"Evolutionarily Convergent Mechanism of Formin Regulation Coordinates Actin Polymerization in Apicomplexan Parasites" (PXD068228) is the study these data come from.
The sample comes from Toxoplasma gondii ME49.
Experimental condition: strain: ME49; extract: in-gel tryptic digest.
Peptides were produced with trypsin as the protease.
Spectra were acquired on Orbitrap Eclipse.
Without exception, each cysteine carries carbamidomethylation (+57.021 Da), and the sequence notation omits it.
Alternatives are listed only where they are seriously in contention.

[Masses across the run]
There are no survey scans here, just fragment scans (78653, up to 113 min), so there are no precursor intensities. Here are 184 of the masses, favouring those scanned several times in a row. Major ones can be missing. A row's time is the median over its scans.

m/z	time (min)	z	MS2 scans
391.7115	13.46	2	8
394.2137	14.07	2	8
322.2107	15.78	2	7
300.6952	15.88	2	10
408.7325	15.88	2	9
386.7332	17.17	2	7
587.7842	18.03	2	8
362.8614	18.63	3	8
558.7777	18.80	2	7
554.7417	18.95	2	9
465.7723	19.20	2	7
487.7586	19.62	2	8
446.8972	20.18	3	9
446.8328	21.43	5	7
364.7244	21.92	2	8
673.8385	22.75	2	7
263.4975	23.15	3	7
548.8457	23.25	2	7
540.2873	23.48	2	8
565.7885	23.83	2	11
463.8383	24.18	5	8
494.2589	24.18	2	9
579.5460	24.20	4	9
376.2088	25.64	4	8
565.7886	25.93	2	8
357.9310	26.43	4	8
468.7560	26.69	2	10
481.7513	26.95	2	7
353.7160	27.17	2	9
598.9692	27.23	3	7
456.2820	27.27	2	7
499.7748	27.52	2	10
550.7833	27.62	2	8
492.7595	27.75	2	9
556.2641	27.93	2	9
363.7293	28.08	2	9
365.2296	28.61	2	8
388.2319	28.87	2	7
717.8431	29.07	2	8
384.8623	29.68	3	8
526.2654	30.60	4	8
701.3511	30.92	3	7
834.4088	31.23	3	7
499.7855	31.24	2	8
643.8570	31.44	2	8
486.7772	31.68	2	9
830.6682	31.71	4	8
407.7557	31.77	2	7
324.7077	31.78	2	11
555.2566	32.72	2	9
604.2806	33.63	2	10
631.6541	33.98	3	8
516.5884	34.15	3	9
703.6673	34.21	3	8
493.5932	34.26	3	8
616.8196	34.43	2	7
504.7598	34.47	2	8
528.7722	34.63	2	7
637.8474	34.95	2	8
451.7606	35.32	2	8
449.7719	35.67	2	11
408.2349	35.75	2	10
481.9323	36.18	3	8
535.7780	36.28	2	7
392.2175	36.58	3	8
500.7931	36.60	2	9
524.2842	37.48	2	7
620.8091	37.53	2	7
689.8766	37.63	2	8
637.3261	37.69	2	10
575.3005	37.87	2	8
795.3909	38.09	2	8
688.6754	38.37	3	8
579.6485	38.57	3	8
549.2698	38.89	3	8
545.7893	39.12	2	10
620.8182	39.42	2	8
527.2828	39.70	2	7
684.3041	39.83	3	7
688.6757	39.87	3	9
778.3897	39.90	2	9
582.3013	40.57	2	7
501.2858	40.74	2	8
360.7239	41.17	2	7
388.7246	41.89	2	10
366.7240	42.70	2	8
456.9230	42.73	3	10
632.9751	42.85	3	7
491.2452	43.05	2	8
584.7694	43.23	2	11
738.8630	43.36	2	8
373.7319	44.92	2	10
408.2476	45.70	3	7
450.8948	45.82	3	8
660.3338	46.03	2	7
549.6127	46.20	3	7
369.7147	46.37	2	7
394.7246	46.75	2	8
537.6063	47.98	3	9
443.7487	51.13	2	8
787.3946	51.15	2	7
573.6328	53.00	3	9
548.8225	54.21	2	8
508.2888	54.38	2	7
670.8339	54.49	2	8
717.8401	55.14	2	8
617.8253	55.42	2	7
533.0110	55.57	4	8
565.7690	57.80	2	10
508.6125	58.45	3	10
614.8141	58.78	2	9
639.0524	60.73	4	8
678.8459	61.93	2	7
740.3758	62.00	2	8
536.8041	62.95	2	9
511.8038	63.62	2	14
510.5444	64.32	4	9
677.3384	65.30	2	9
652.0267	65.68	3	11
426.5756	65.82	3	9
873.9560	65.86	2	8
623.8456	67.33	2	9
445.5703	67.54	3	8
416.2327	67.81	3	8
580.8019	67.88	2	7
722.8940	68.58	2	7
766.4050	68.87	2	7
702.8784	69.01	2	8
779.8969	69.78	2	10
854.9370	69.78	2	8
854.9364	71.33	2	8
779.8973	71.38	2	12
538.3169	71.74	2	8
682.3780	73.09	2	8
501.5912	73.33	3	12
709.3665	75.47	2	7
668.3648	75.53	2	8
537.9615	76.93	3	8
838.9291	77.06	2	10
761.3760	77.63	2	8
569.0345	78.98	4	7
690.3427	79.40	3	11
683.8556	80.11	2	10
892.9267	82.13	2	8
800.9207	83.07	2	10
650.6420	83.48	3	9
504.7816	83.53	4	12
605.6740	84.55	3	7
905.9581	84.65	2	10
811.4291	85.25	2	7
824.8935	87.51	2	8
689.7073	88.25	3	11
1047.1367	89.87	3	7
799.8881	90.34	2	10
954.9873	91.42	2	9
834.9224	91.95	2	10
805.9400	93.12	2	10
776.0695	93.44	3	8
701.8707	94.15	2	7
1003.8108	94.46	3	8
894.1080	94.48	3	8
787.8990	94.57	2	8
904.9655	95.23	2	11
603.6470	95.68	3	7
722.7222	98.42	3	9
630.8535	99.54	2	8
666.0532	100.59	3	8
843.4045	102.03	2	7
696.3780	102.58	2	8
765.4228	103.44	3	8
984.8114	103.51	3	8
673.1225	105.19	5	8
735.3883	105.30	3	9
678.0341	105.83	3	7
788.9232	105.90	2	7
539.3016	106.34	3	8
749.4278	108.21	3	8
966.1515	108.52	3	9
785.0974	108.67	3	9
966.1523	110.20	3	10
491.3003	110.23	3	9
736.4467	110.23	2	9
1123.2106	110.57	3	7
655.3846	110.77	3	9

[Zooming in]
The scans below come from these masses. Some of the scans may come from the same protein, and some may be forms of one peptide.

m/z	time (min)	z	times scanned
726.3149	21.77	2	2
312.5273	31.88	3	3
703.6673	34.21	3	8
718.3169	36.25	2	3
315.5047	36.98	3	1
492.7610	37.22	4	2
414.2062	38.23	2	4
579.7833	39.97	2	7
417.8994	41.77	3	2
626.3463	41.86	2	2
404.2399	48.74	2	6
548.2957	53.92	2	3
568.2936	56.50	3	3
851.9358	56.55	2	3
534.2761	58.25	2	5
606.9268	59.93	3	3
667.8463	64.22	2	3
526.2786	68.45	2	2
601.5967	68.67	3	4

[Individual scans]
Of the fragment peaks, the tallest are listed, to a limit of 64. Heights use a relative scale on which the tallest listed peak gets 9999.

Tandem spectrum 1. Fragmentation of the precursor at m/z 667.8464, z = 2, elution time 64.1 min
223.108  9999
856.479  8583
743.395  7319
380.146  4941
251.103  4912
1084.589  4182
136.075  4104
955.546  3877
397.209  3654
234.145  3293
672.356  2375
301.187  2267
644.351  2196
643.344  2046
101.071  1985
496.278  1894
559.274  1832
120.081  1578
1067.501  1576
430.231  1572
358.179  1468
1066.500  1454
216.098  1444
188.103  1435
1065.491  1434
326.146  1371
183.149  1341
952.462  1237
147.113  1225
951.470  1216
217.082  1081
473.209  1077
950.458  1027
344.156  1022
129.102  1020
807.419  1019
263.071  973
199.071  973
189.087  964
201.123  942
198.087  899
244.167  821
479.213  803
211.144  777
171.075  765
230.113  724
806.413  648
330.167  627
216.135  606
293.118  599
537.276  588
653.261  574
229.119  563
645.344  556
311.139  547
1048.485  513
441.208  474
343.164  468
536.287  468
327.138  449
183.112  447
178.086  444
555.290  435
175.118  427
Proposed peptide: SYEVLAIEEGPK [99%]
From: Uncharacterized protein (TGME49_308860, A0A125YYN9)
Fragment ions:
129.102 → y1-18
136.075 → Imm-Y
147.113 → y1
201.123 → EV-28 internal
223.108 → a2
229.119 → EV internal
244.167 → y2
251.103 → b2
301.187 → y3
380.146 → b3
430.231 → y4
479.213 → b4
559.274 → y5
672.356 → y6
743.395 → y7
856.479 → y8
955.546 → y9
1084.589 → y10

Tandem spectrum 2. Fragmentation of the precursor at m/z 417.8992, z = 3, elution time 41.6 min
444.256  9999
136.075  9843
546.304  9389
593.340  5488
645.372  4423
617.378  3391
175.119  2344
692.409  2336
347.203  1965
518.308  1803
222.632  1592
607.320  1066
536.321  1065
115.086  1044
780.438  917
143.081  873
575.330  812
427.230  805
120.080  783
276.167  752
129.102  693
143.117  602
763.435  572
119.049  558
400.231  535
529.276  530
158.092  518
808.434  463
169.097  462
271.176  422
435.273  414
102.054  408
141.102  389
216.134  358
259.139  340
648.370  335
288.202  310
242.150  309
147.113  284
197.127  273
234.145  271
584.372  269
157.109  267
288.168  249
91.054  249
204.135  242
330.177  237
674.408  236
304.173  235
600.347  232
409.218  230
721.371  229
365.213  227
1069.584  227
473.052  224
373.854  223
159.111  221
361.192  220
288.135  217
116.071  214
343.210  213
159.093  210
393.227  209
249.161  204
Proposed peptide: RFIEVYPATR [99%]
From: RNA recognition motif-containing protein (TGME49_236540, S8EZK4)
Fragment ions:
102.054 → Imm-E
120.080 → Imm-F
136.075 → Imm-Y
141.102 → PA-28 internal
157.109 → y1-18
158.092 → y1-17
169.097 → PA internal
175.119 → y1
222.632 → y4(2+)
259.139 → y2-17
276.167 → y2
304.173 → b2
330.177 → y3-17
347.203 → y3
400.231 → b3-17
409.218 → y7-18(2+)
427.230 → y4-17
444.256 → y4
518.308 → a4
529.276 → b4-17
546.304 → b4
607.320 → y5
617.378 → a5
645.372 → b5
780.438 → a6
808.434 → b6
Apparently also in the isolation window: AAVGTFLR/2 at m/z 417.75, with b2 143.081, b3 242.150, y2 288.202, y3 435.273, y4 536.321, y5 593.340, y6 692.409

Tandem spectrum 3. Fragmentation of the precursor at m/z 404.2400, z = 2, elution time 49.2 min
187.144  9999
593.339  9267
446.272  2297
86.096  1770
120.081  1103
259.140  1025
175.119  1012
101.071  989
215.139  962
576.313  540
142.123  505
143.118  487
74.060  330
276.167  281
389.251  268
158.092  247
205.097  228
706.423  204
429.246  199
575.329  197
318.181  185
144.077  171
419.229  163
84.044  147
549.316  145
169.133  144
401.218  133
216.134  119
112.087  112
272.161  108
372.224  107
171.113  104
Proposed peptide: TIFGITR [98%]
From: Uncharacterized protein (TGME49_308860, A0A125YYN9)
Fragment ions:
74.060 → a1
86.096 → Imm-L/I
112.087 → Imm-R-17
120.081 → Imm-F
143.118 → GI-28 internal
158.092 → y1-17
171.113 → GI internal
175.119 → y1
187.144 → a2
205.097 → FG internal
215.139 → b2
259.140 → y2-17
272.161 → GIT internal
276.167 → y2
318.181 → IFG internal
372.224 → y3-17
389.251 → y3
401.218 → b4-18
419.229 → b4
429.246 → y4-17
446.272 → y4
575.329 → y5-18
576.313 → y5-17
593.339 → y5
706.423 → y6

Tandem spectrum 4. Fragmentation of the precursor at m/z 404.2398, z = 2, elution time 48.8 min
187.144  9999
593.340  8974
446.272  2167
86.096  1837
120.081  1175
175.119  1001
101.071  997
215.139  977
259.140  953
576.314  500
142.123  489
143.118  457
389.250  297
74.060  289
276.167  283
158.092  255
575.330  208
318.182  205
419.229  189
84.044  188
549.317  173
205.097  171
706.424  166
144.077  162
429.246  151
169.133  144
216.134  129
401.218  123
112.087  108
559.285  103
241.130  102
Same precursor as scan 3 and at about the same time. Recurring here: that scan's b2, b4, y1, y2, y3, y4, y5 and y6.
Proposed peptide: TIFGITR [98%]
From: Uncharacterized protein (TGME49_308860, A0A125YYN9)
Fragment ions:
74.060 → a1
86.096 → Imm-L/I
112.087 → Imm-R-17
120.081 → Imm-F
158.092 → y1-17
175.119 → y1
187.144 → a2
205.097 → FG internal
215.139 → b2
259.140 → y2-17
276.167 → y2
318.182 → IFG internal
389.250 → y3
401.218 → b4-18
419.229 → b4
429.246 → y4-17
446.272 → y4
575.330 → y5-18
576.314 → y5-17
593.340 → y5
706.424 → y6

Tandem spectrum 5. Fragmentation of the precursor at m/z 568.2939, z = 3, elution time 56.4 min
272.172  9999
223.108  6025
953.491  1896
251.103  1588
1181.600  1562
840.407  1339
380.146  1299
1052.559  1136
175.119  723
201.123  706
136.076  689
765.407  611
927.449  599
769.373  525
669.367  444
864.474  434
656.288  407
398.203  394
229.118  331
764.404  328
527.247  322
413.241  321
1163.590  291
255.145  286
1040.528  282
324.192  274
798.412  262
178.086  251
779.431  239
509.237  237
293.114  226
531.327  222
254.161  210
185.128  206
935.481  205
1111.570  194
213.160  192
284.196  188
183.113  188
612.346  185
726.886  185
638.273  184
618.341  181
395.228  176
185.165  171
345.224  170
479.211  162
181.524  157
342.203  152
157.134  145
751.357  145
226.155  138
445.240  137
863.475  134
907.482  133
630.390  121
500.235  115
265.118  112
Relative to scan 1, this peptide measures about 368.18 Da heavier. Recurring here: that scan's b2, b3 and b4. Moved by the same mass: scan 1's y2 to 612.346 (y5 here), y3 to 669.367 (y6 here), y4 to 798.412 (y7 here), y5 to 927.449 (y8 here), y6 to 1040.528 (y9 here).
Proposed peptide: SYEVLAIEEGPKDPR [99%]
From: Uncharacterized protein (TGME49_308860, A0A125YYN9)
Fragment ions:
136.076 → Imm-Y
157.134 → LA-28 internal
175.119 → y1
185.128 → LA internal
185.165 → VL-28 internal
201.123 → EV-28 internal
213.160 → VL internal
223.108 → a2
226.155 → PK internal
229.118 → EV internal
251.103 → b2
254.161 → y2-18
255.145 → y2-17
265.118 → YE-28 internal
272.172 → y2
284.196 → VLA internal
293.114 → YE internal
324.192 → EVL-18 internal
342.203 → EVL internal
380.146 → b3
398.203 → GPKD internal
413.241 → EVLA internal
479.211 → b4
612.346 → y5
669.367 → y6
726.886 → y13(2+)
798.412 → y7
927.449 → y8
1040.528 → y9
1111.570 → y10

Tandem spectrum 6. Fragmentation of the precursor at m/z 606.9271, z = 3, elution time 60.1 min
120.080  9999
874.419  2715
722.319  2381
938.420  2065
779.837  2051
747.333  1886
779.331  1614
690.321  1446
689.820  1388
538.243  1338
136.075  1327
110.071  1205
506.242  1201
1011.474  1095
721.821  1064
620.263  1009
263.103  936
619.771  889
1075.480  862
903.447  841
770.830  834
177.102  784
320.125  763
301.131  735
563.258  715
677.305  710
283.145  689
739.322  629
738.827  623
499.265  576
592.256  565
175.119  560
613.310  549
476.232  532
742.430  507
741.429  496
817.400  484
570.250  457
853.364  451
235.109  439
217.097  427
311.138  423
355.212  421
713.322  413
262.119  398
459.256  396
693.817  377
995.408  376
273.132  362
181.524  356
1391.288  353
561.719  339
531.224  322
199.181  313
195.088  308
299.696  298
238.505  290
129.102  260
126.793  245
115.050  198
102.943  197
Proposed peptide: GGFDGFYHGGFNSGPM[Oxidation]R [99%]
From: RNA recognition motif-containing protein (TGME49_236540, S8EZK4)
Fragment ions:
110.071 → Imm-H
115.050 → b2
120.080 → Imm-F
136.075 → Imm-Y
175.119 → y1
195.088 → HG internal
235.109 → FD-28 internal
262.119 → b3
263.103 → FD internal
273.132 → y5-18(2+)
283.145 → FY-28 internal
301.131 → YH internal
311.138 → FY internal
320.125 → GFD internal
355.212 → y3-64
476.232 → y4
499.265 → y5-64
506.242 → y10-64(2+)
538.243 → y10(2+)
563.258 → y5
613.310 → y6-64
619.771 → y11(2+)
677.305 → y6
689.820 → y13-64(2+)
690.321 → y13-64(2+) isotope
721.821 → y13(2+)
747.333 → y14-64(2+)
770.830 → y14-17(2+)
779.331 → y14(2+)
779.837 → y14(2+) isotope
817.400 → y8-64
874.419 → y9-64
938.420 → y9
995.408 → b10
1011.474 → y10-64
1075.480 → y10

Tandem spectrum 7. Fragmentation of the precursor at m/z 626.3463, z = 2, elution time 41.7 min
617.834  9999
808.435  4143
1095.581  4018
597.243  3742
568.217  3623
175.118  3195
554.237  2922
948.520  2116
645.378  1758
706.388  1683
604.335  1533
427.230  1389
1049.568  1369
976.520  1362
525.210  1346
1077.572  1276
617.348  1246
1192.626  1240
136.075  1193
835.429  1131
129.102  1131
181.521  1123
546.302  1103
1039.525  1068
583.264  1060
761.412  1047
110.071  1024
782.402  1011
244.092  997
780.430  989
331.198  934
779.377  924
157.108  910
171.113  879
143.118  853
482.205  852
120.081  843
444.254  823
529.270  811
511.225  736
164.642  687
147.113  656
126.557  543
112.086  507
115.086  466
Same neutral mass as scan 2, at another charge and at about the same time. Recurring here: scan 2's b4, b5, b6, y1 and y4.
Proposed peptide: RFIEVYPATR [99%]
From: RNA recognition motif-containing protein (TGME49_236540, S8EZK4)
Fragment ions:
112.086 → Imm-R-17
120.081 → Imm-F
136.075 → Imm-Y
157.108 → y1-18
175.118 → y1
427.230 → y4-17
444.254 → y4
529.270 → b4-17
546.302 → b4
617.834 → precursor-17(2+)
645.378 → b5
706.388 → y6
808.435 → b6
835.429 → y7
948.520 → y8
976.520 → b8
1077.572 → b9
1095.581 → y9

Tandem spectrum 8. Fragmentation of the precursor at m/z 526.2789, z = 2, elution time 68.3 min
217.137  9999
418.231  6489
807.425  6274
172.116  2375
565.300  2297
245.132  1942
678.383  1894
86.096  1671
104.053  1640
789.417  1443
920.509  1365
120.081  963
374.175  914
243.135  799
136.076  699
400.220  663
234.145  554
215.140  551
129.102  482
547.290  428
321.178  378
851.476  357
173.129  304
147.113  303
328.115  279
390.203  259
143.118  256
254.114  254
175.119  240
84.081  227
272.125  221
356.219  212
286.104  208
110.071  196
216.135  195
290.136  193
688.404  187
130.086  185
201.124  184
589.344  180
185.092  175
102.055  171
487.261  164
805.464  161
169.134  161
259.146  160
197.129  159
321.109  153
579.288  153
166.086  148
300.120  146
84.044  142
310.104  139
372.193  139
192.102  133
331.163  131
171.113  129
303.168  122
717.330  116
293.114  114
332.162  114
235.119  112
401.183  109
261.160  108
Proposed peptide: MIELFPSSK [99%]
From: RNA recognition motif-containing protein (TGME49_236540, S8EZK4)
Fragment ions:
84.044 → Imm-E-18
84.081 → Imm-K-17
86.096 → Imm-L/I
102.055 → Imm-E
104.053 → Imm-M
120.081 → Imm-F
129.102 → y1-18
130.086 → y1-17
147.113 → y1
185.092 → PS internal
215.140 → IE-28 internal
216.135 → y2-18
217.137 → a2
234.145 → y2
243.135 → IE internal
245.132 → b2
254.114 → PSS-18 internal
261.160 → LF internal
272.125 → PSS internal
303.168 → y3-18
321.178 → y3
332.162 → FPS internal
356.219 → IEL internal
372.193 → ELF-18 internal
374.175 → b3
390.203 → ELF internal
400.220 → y4-18
418.231 → y4
487.261 → b4
547.290 → y5-18
565.300 → y5
678.383 → y6
789.417 → y7-18
807.425 → y7
920.509 → y8

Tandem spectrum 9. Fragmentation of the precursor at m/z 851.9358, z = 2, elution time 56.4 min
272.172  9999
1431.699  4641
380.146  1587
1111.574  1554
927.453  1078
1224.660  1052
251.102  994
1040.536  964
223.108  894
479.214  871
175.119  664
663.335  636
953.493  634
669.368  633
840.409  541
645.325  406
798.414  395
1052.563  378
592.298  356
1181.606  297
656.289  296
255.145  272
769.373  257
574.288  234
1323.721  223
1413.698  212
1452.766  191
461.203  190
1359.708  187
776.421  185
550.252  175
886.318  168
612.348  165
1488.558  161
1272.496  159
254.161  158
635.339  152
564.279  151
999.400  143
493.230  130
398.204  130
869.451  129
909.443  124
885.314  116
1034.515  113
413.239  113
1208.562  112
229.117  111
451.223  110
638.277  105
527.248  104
The same neutral mass as scan 5, in a different charge state and at about the same time. The peaks in common include that scan's y1, y2, y5, y6, y7, y8, y9 and y10.
Proposed peptide: SYEVLAIEEGPKDPR [99%]
From: Uncharacterized protein (TGME49_308860, A0A125YYN9)
Fragment ions:
175.119 → y1
223.108 → a2
229.117 → EV internal
251.102 → b2
254.161 → y2-18
255.145 → y2-17
272.172 → y2
380.146 → b3
398.204 → GPKD internal
413.239 → EVLA internal
461.203 → b4-18
479.214 → b4
574.288 → b5-18
592.298 → b5
612.348 → y5
635.339 → a6
645.325 → b6-18
663.335 → b6
669.368 → y6
776.421 → b7
798.414 → y7
909.443 → y8-18
927.453 → y8
1040.536 → y9
1111.574 → y10
1224.660 → y11
1323.721 → y12
1413.698 → b13-18
1431.699 → b13
1452.766 → y13

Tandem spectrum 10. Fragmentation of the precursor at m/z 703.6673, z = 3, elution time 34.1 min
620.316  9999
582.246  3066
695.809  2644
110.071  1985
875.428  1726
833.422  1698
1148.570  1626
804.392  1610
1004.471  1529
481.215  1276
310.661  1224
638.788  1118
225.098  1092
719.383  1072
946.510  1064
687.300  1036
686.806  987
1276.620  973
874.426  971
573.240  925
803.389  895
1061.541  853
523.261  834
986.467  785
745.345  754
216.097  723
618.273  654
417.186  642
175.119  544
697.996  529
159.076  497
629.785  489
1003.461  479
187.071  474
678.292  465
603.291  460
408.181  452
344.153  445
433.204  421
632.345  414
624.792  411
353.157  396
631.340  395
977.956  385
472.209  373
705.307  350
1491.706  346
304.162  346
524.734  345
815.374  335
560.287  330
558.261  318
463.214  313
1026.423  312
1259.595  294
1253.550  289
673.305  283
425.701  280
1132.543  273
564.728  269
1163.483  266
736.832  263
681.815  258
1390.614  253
Proposed peptide: HSAANHSQQSDLNVPGFSGR [99%]
From: Uncharacterized protein (TGME49_308860, A0A125YYN9)
Fragment ions:
110.071 → Imm-H
159.076 → SA internal
175.119 → y1
216.097 → SQ internal
225.098 → b2
310.661 → y6(2+)
344.153 → b7-18(2+)
353.157 → b7(2+)
408.181 → b8-18(2+)
417.186 → b8(2+)
472.209 → b9-18(2+)
481.215 → b5
523.261 → y5
524.734 → b10(2+)
573.240 → b11-18(2+)
582.246 → b11(2+)
603.291 → y6-17
618.273 → b6
620.316 → y6
629.785 → b12-18(2+)
638.788 → b12(2+)
686.806 → b13-18(2+)
687.300 → b7-18
695.809 → b13(2+)
697.996 → precursor-17(3+)
705.307 → b7
719.383 → y7
736.832 → b14-17(2+)
745.345 → b14(2+)
833.422 → y8
946.510 → y9
977.956 → y19-17(2+)
986.467 → y19(2+)
1061.541 → y10
1148.570 → y11
1163.483 → b11
1259.595 → y12-17
1276.620 → y12
1390.614 → b13

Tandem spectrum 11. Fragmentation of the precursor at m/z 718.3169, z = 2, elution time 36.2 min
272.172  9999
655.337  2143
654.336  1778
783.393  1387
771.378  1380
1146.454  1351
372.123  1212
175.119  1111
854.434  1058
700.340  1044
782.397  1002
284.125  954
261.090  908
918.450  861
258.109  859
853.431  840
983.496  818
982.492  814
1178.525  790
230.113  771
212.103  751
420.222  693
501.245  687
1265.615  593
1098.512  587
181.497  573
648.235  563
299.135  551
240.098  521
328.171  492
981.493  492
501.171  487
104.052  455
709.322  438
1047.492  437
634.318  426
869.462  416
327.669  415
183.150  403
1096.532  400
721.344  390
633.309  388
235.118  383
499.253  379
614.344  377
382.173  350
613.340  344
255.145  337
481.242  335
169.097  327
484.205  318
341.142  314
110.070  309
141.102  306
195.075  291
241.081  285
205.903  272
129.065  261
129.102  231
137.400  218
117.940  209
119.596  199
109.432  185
Proposed peptide: QEMEFAAQGGDPR [99%]
From: RNA recognition motif-containing protein (TGME49_236540, S8EZK4)
Fragment ions:
104.052 → Imm-M
175.119 → y1
230.113 → a2
240.098 → b2-18
241.081 → b2-17
255.145 → y2-17
258.109 → b2
261.090 → EM internal
272.172 → y2
372.123 → b3-17
501.171 → b4-17
501.245 → y5
648.235 → b5-17
700.340 → y7
709.322 → precursor-18(2+)
771.378 → y8
918.450 → y9
1047.492 → y10
1146.454 → b11-18
1178.525 → y11
Apparently also in the isolation window: LPNSTVVSSPADGAAGAPHSGTR/3 at m/z 717.03, with y4 420.222, y6 654.336, y8 782.397, y9 853.431, y11 981.493

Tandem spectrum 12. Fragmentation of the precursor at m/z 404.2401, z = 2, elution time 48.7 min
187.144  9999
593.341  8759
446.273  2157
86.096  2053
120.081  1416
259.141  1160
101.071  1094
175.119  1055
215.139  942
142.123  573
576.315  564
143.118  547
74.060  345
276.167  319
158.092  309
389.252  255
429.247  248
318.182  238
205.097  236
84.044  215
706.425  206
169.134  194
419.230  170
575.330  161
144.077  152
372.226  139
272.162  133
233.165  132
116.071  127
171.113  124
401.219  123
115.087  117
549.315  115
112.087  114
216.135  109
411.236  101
The same precursor as scan 3. Recurring here: that scan's b2, b4, y1, y2, y3, y4, y5 and y6.
Proposed peptide: TIFGITR [98%]
From: Uncharacterized protein (TGME49_308860, A0A125YYN9)
Fragment ions:
74.060 → a1
86.096 → Imm-L/I
112.087 → Imm-R-17
120.081 → Imm-F
143.118 → GI-28 internal
158.092 → y1-17
171.113 → GI internal
175.119 → y1
187.144 → a2
205.097 → FG internal
215.139 → b2
259.141 → y2-17
272.162 → GIT internal
276.167 → y2
318.182 → IFG internal
372.226 → y3-17
389.252 → y3
401.219 → b4-18
419.230 → b4
429.247 → y4-17
446.273 → y4
575.330 → y5-18
576.315 → y5-17
593.341 → y5
706.425 → y6

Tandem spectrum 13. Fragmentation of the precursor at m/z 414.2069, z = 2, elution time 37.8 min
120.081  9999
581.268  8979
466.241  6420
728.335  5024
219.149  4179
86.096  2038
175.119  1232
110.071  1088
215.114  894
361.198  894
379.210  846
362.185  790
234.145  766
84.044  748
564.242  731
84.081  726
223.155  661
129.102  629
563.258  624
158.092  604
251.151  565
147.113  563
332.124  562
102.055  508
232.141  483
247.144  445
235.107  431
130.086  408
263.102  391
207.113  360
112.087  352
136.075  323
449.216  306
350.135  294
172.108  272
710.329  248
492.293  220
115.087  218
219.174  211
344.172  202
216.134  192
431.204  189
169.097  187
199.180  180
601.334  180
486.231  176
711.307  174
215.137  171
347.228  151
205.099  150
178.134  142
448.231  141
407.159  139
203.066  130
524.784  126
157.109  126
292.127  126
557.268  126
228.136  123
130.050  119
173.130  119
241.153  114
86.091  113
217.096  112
Proposed peptide: VFDSFGR [99%]
From: Uncharacterized protein (TGME49_308860, A0A125YYN9)
Fragment ions:
112.087 → Imm-R-17
120.081 → Imm-F
157.109 → y1-18
158.092 → y1-17
175.119 → y1
203.066 → DS internal
205.099 → FG internal
207.113 → SF-28 internal
215.114 → y2-17
217.096 → SF-18 internal
219.149 → a2
232.141 → y2
235.107 → SF internal
247.144 → b2
263.102 → FD internal
292.127 → SFG internal
332.124 → FDS-18 internal
350.135 → FDS internal
361.198 → y3-18
362.185 → y3-17
379.210 → y3
407.159 → DSFG internal
448.231 → y4-18
449.216 → y4-17
466.241 → y4
563.258 → y5-18
564.242 → y5-17
581.268 → y5
710.329 → y6-18
711.307 → y6-17
728.335 → y6

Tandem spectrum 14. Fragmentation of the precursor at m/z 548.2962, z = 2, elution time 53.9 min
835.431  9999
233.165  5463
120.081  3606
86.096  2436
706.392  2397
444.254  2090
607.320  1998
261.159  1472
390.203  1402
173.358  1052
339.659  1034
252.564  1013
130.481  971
Compared with scan 2, the neutral mass is about 156.10 Da lighter. Recurring here: that scan's y4 and y5. Moved by the same mass: scan 2's b4 to 390.203 (b3 here).
Proposed peptide: FIEVYPATR [99%]
From: RNA recognition motif-containing protein (TGME49_236540, S8EZK4)
Fragment ions:
86.096 → Imm-L/I
120.081 → Imm-F
233.165 → a2
261.159 → b2
390.203 → b3
444.254 → y4
607.320 → y5
706.392 → y6
835.431 → y7

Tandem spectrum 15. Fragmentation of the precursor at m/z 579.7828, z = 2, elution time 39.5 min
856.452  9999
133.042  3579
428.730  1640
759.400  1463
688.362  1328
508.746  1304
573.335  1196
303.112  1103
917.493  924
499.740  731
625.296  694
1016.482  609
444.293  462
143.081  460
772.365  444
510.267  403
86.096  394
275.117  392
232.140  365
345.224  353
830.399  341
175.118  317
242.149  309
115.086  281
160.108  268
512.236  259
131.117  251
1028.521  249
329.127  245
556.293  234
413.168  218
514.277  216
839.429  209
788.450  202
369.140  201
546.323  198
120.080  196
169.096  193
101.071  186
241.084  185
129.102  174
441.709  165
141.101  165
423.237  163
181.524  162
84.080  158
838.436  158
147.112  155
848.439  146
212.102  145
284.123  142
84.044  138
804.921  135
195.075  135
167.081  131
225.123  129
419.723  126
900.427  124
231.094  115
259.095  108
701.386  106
Proposed peptide: AACPADEVLGR [99%]
From: Uncharacterized protein (TGME49_308860, A0A125YYN9)
Fragment ions:
84.044 → Imm-E-18
86.096 → Imm-L/I
115.086 → a2
133.042 → Imm-C(cam)
141.101 → PA-28 internal
143.081 → b2
169.096 → PA internal
175.118 → y1
232.140 → y2
275.117 → a3
284.123 → PAD internal
303.112 → b3
329.127 → ACP internal
345.224 → y3
413.168 → PADE internal
419.723 → y8-18(2+)
428.730 → y8(2+)
444.293 → y4
499.740 → y9-18(2+)
508.746 → y9(2+)
512.236 → PADEV internal
573.335 → y5
688.362 → y6
759.400 → y7
838.436 → y8-18
839.429 → y8-17
856.452 → y8
1016.482 → y9

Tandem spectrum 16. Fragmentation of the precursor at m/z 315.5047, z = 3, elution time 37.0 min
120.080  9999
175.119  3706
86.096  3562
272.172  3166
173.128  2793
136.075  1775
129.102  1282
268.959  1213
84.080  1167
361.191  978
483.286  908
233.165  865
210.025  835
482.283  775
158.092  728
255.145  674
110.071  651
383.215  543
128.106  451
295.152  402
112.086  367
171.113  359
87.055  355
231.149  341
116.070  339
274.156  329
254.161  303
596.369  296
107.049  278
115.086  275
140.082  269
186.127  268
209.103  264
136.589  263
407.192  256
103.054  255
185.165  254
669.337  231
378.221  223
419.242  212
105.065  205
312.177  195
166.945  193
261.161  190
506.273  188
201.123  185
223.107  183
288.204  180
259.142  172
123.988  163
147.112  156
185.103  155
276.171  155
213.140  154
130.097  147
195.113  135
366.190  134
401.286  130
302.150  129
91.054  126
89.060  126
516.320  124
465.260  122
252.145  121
Proposed peptide: FKYSFPR [99%]
From: Uncharacterized protein (TGME49_308860, A0A125YYN9)
Fragment ions:
84.080 → Imm-K-17
112.086 → Imm-R-17
120.080 → Imm-F
136.075 → Imm-Y
136.589 → y2(2+)
158.092 → y1-17
175.119 → y1
254.161 → y2-18
255.145 → y2-17
259.142 → b2-17
272.172 → y2
276.171 → b2
419.242 → y3
506.273 → y4
669.337 → y5

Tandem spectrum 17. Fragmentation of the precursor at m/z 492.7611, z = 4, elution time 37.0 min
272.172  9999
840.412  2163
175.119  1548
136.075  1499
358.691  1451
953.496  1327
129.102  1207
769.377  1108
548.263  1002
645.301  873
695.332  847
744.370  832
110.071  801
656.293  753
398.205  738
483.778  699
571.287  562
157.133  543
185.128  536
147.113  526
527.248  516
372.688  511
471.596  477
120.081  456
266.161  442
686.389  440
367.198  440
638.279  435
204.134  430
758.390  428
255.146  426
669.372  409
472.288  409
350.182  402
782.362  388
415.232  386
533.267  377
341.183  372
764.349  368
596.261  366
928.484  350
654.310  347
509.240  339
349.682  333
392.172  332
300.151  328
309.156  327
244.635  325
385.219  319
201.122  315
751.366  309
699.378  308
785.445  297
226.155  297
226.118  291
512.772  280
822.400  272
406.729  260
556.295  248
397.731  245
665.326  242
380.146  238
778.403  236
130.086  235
Relative to scan 5, the neutral mass is about 265.16 Da heavier. Shared peaks include that scan's y1, y2 and y6. Shifted by that mass: that scan's b3 to 645.301 (b5 here), b4 to 744.370 (b6 here).
Proposed peptide: HKSYEVLAIEEGPKDPR [99%]
From: Uncharacterized protein (TGME49_308860, A0A125YYN9)
Fragment ions:
110.071 → Imm-H
136.075 → Imm-Y
157.133 → LA-28 internal
175.119 → y1
185.128 → LA internal
226.155 → PK internal
255.146 → y2-17
266.161 → b2
272.172 → y2
341.183 → PKD internal
372.688 → b6(2+)
380.146 → SYE internal
398.205 → GPKD internal
512.772 → b9-17(2+)
556.295 → y10(2+)
645.301 → b5
669.372 → y6
744.370 → b6
840.412 → b7-17
928.484 → b8

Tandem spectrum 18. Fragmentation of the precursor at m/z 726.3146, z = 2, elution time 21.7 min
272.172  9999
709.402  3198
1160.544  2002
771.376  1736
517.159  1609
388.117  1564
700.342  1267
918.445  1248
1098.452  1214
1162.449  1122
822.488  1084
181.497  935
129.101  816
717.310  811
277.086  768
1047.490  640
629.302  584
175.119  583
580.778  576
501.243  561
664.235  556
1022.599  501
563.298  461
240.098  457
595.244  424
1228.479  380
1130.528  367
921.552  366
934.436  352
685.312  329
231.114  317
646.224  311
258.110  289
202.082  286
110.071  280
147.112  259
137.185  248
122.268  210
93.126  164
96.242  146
Compared with scan 11, this peptide measures about 16.00 Da heavier. The peaks in common include that scan's b2, y1, y2, y5, y7, y8, y9 and y10.
Proposed peptide: QEM[Oxidation]EFAAQGGDPR [99%]
From: RNA recognition motif-containing protein (TGME49_236540, S8EZK4)
Fragment ions:
175.119 → y1
240.098 → b2-18
258.110 → b2
272.172 → y2
277.086 → EM[Oxidation] internal
388.117 → b3-17
501.243 → y5
517.159 → b4-17
629.302 → y6
664.235 → b5-17
700.342 → y7
717.310 → precursor-18(2+)
771.376 → y8
918.445 → y9
1047.490 → y10
1130.528 → y11-64
1162.449 → b11-18
Apparently also in the isolation window: NSNNTVIPQSHLK/2 at m/z 726.38, with y1 147.112, b2 202.082, y6 709.402, y7 822.488, y8 921.552, y9 1022.599

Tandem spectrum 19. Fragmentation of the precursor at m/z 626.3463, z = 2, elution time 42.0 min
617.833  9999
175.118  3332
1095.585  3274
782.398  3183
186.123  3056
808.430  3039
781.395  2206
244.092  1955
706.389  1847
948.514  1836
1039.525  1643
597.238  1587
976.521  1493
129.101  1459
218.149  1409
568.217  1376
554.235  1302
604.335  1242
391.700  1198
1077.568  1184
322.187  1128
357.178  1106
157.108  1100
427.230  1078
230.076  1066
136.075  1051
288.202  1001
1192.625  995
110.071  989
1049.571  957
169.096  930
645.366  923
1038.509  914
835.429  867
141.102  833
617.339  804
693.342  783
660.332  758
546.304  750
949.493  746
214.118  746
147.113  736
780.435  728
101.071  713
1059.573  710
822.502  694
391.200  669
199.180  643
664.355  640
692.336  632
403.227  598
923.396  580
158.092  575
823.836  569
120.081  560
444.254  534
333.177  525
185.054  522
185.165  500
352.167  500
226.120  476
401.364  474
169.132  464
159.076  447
Same precursor as scan 7 and at about the same time. The peaks in common include that scan's b8, b9, y1, y4, y6, y7, y8 and y9.
Proposed peptide: RFIEVYPATR [99%]
From: RNA recognition motif-containing protein (TGME49_236540, S8EZK4)
Fragment ions:
120.081 → Imm-F
136.075 → Imm-Y
141.102 → PA-28 internal
157.108 → y1-18
158.092 → y1-17
169.096 → PA internal
175.118 → y1
427.230 → y4-17
444.254 → y4
546.304 → b4
617.339 → precursor-18(2+)
617.833 → precursor-17(2+)
645.366 → b5
706.389 → y6
780.435 → a6
808.430 → b6
835.429 → y7
948.514 → y8
976.521 → b8
1049.571 → a9
1059.573 → b9-18
1077.568 → b9
1095.585 → y9

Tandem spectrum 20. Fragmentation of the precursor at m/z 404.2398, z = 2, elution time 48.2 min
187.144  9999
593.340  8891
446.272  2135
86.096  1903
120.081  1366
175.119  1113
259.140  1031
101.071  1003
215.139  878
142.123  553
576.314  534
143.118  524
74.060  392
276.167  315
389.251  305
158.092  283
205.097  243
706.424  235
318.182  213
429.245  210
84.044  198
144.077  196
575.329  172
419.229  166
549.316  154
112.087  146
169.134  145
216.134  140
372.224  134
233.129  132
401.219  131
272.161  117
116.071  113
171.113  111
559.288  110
Same precursor as scan 4. Recurring here: that scan's b2, b4, y1, y2, y3, y4, y5 and y6.
Proposed peptide: TIFGITR [98%]
From: Uncharacterized protein (TGME49_308860, A0A125YYN9)
Fragment ions:
74.060 → a1
86.096 → Imm-L/I
112.087 → Imm-R-17
120.081 → Imm-F
143.118 → GI-28 internal
158.092 → y1-17
171.113 → GI internal
175.119 → y1
187.144 → a2
205.097 → FG internal
215.139 → b2
259.140 → y2-17
272.161 → GIT internal
276.167 → y2
318.182 → IFG internal
372.224 → y3-17
389.251 → y3
401.219 → b4-18
419.229 → b4
429.245 → y4-17
446.272 → y4
575.329 → y5-18
576.314 → y5-17
593.340 → y5
706.424 → y6

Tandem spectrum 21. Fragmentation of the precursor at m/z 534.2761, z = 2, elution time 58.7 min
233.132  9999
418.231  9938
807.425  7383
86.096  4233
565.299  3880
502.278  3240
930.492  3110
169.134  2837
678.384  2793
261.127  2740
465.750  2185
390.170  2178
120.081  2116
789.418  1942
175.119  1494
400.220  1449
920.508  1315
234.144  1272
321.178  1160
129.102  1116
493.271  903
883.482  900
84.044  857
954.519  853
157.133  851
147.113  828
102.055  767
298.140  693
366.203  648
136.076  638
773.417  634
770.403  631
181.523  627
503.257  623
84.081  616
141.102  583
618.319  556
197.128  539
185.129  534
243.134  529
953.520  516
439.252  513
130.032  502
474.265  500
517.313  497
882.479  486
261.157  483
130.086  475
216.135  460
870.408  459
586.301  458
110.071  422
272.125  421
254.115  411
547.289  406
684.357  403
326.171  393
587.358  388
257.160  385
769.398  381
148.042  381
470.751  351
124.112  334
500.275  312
Compared with scan 8, the neutral mass is about 15.99 Da heavier. Recurring here: scan 8's y1, y2, y3, y4, y5, y6, y7 and y8. Moved by the same mass: that scan's b2 to 261.127, b3 to 390.170, b4 to 503.257.
Proposed peptide: M[Oxidation]IELFPSSK [99%]
From: RNA recognition motif-containing protein (TGME49_236540, S8EZK4)
Fragment ions:
84.044 → Imm-E-18
84.081 → Imm-K-17
86.096 → Imm-L/I
102.055 → Imm-E
120.081 → Imm-F
129.102 → y1-18
130.086 → y1-17
147.113 → y1
197.128 → b2-64
216.135 → y2-18
233.132 → a2
234.144 → y2
243.134 → IE internal
254.115 → PSS-18 internal
261.127 → b2
272.125 → PSS internal
321.178 → y3
326.171 → b3-64
390.170 → b3
400.220 → y4-18
418.231 → y4
502.278 → precursor-64(2+)
503.257 → b4
547.289 → y5-18
565.299 → y5
678.384 → y6
789.418 → y7-18
807.425 → y7
920.508 → y8

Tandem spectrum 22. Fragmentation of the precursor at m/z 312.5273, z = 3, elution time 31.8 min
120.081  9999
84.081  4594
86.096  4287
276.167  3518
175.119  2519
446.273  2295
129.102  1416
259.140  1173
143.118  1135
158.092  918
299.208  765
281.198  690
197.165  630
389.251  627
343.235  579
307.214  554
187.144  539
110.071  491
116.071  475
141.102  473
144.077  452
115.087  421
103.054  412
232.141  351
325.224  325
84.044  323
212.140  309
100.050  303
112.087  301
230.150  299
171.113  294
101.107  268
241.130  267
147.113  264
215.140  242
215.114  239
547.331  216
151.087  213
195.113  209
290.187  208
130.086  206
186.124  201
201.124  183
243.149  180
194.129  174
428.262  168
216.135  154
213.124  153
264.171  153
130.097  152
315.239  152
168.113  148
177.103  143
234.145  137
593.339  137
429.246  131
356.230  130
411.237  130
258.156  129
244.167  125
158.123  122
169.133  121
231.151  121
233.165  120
Relative to scan 12, the neutral mass is about 128.09 Da heavier. The peaks in common include scan 12's y1, y2, y3, y4 and y5. Moved by the same mass: that scan's b2 to 343.235 (b3 here).
Proposed peptide: KTIFGITR [99%]
From: Uncharacterized protein (TGME49_308860, A0A125YYN9)
Fragment ions:
84.081 → Imm-K-17
86.096 → Imm-L/I
101.107 → a1
112.087 → Imm-R-17
120.081 → Imm-F
143.118 → GI-28 internal
158.092 → y1-17
171.113 → GI internal
175.119 → y1
186.124 → y3-18(2+)
187.144 → TI-28 internal
212.140 → b2-18
213.124 → b2-17
215.140 → TI internal
230.150 → b2
231.151 → b2 isotope
258.156 → y2-18
259.140 → y2-17
276.167 → y2
315.239 → a3
325.224 → b3-18
343.235 → b3
389.251 → y3
428.262 → y4-18
429.246 → y4-17
446.273 → y4
593.339 → y5

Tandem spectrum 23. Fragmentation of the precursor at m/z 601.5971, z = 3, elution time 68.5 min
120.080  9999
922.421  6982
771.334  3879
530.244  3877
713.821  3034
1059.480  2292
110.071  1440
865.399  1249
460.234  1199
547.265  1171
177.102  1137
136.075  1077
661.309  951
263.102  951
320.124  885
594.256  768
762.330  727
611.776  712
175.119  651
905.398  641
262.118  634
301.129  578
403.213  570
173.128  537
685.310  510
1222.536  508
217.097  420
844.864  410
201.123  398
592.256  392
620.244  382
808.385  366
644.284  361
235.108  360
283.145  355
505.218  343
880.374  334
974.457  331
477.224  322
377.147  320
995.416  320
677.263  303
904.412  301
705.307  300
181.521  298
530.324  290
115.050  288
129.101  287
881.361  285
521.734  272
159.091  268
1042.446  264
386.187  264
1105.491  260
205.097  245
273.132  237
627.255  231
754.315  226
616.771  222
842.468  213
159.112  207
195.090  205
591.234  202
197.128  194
Relative to scan 6, the neutral mass is about 15.99 Da lighter. The peaks in common include scan 6's b2, b3 and y1. Moved by the same mass: that scan's y4 to 460.234, y5 to 547.265, y6 to 661.309, y9 to 922.421, y10 to 1059.480.
Proposed peptide: GGFDGFYHGGFNSGPMR [99%]
From: RNA recognition motif-containing protein (TGME49_236540, S8EZK4)
Fragment ions:
110.071 → Imm-H
115.050 → b2
120.080 → Imm-F
136.075 → Imm-Y
175.119 → y1
177.102 → GF-28 internal
195.090 → HG internal
205.097 → GF internal
235.108 → FD-28 internal
262.118 → b3
263.102 → FD internal
273.132 → YH-28 internal
301.129 → YH internal
320.124 → GFD internal
377.147 → b4
386.187 → y3-17
403.213 → y3
460.234 → y4
505.218 → GFYH internal
521.734 → y10-17(2+)
530.244 → y10(2+)
547.265 → y5
611.776 → y11(2+)
620.244 → b12-17(2+)
644.284 → y6-17
661.309 → y6
685.310 → y12(2+)
705.307 → y13-17(2+)
713.821 → y13(2+)
762.330 → y14-18(2+)
771.334 → y14(2+)
808.385 → y7
844.864 → y15(2+)
865.399 → y8
881.361 → b8
904.412 → y9-18
905.398 → y9-17
922.421 → y9
1042.446 → y10-17
1059.480 → y10
1222.536 → y11

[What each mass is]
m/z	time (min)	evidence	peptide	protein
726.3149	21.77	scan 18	QEM[Oxidation]EFAAQGGDPR	RNA recognition motif-containing protein (S8EZK4)
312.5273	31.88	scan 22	KTIFGITR	Uncharacterized protein (A0A125YYN9)
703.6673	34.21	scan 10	HSAANHSQQSDLNVPGFSGR	Uncharacterized protein (A0A125YYN9)
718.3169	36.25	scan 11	QEMEFAAQGGDPR	RNA recognition motif-containing protein (S8EZK4)
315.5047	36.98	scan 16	FKYSFPR	Uncharacterized protein (A0A125YYN9)
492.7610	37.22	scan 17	HKSYEVLAIEEGPKDPR	Uncharacterized protein (A0A125YYN9)
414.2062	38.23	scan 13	VFDSFGR	Uncharacterized protein (A0A125YYN9)
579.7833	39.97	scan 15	AACPADEVLGR	Uncharacterized protein (A0A125YYN9)
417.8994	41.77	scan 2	RFIEVYPATR	RNA recognition motif-containing protein (S8EZK4)
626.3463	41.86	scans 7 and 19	RFIEVYPATR	RNA recognition motif-containing protein (S8EZK4)
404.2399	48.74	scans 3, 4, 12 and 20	TIFGITR	Uncharacterized protein (A0A125YYN9)
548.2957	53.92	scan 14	FIEVYPATR	RNA recognition motif-containing protein (S8EZK4)
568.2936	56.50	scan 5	SYEVLAIEEGPKDPR	Uncharacterized protein (A0A125YYN9)
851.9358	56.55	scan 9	SYEVLAIEEGPKDPR	Uncharacterized protein (A0A125YYN9)
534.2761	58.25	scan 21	M[Oxidation]IELFPSSK	RNA recognition motif-containing protein (S8EZK4)
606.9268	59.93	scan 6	GGFDGFYHGGFNSGPM[Oxidation]R	RNA recognition motif-containing protein (S8EZK4)
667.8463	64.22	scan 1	SYEVLAIEEGPK	Uncharacterized protein (A0A125YYN9)
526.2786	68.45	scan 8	MIELFPSSK	RNA recognition motif-containing protein (S8EZK4)
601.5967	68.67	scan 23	GGFDGFYHGGFNSGPMR	RNA recognition motif-containing protein (S8EZK4)

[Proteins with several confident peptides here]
- Scans 1, 3, 4, 5, 9, 10, 12, 13, 15, 16, 17, 20 and 22: 9 peptides of Uncharacterized protein (TGME49_308860, A0A125YYN9). These scans cover residues 126-132, 138-172 and 180-207 of its 654 residues.
- Scans 2, 6, 7, 8, 11, 14, 18, 19, 21 and 23: 5 peptides of RNA recognition motif-containing protein (TGME49_236540, S8EZK4). These scans cover residues 236-245, 258-274 and 483-504 of its 513 residues.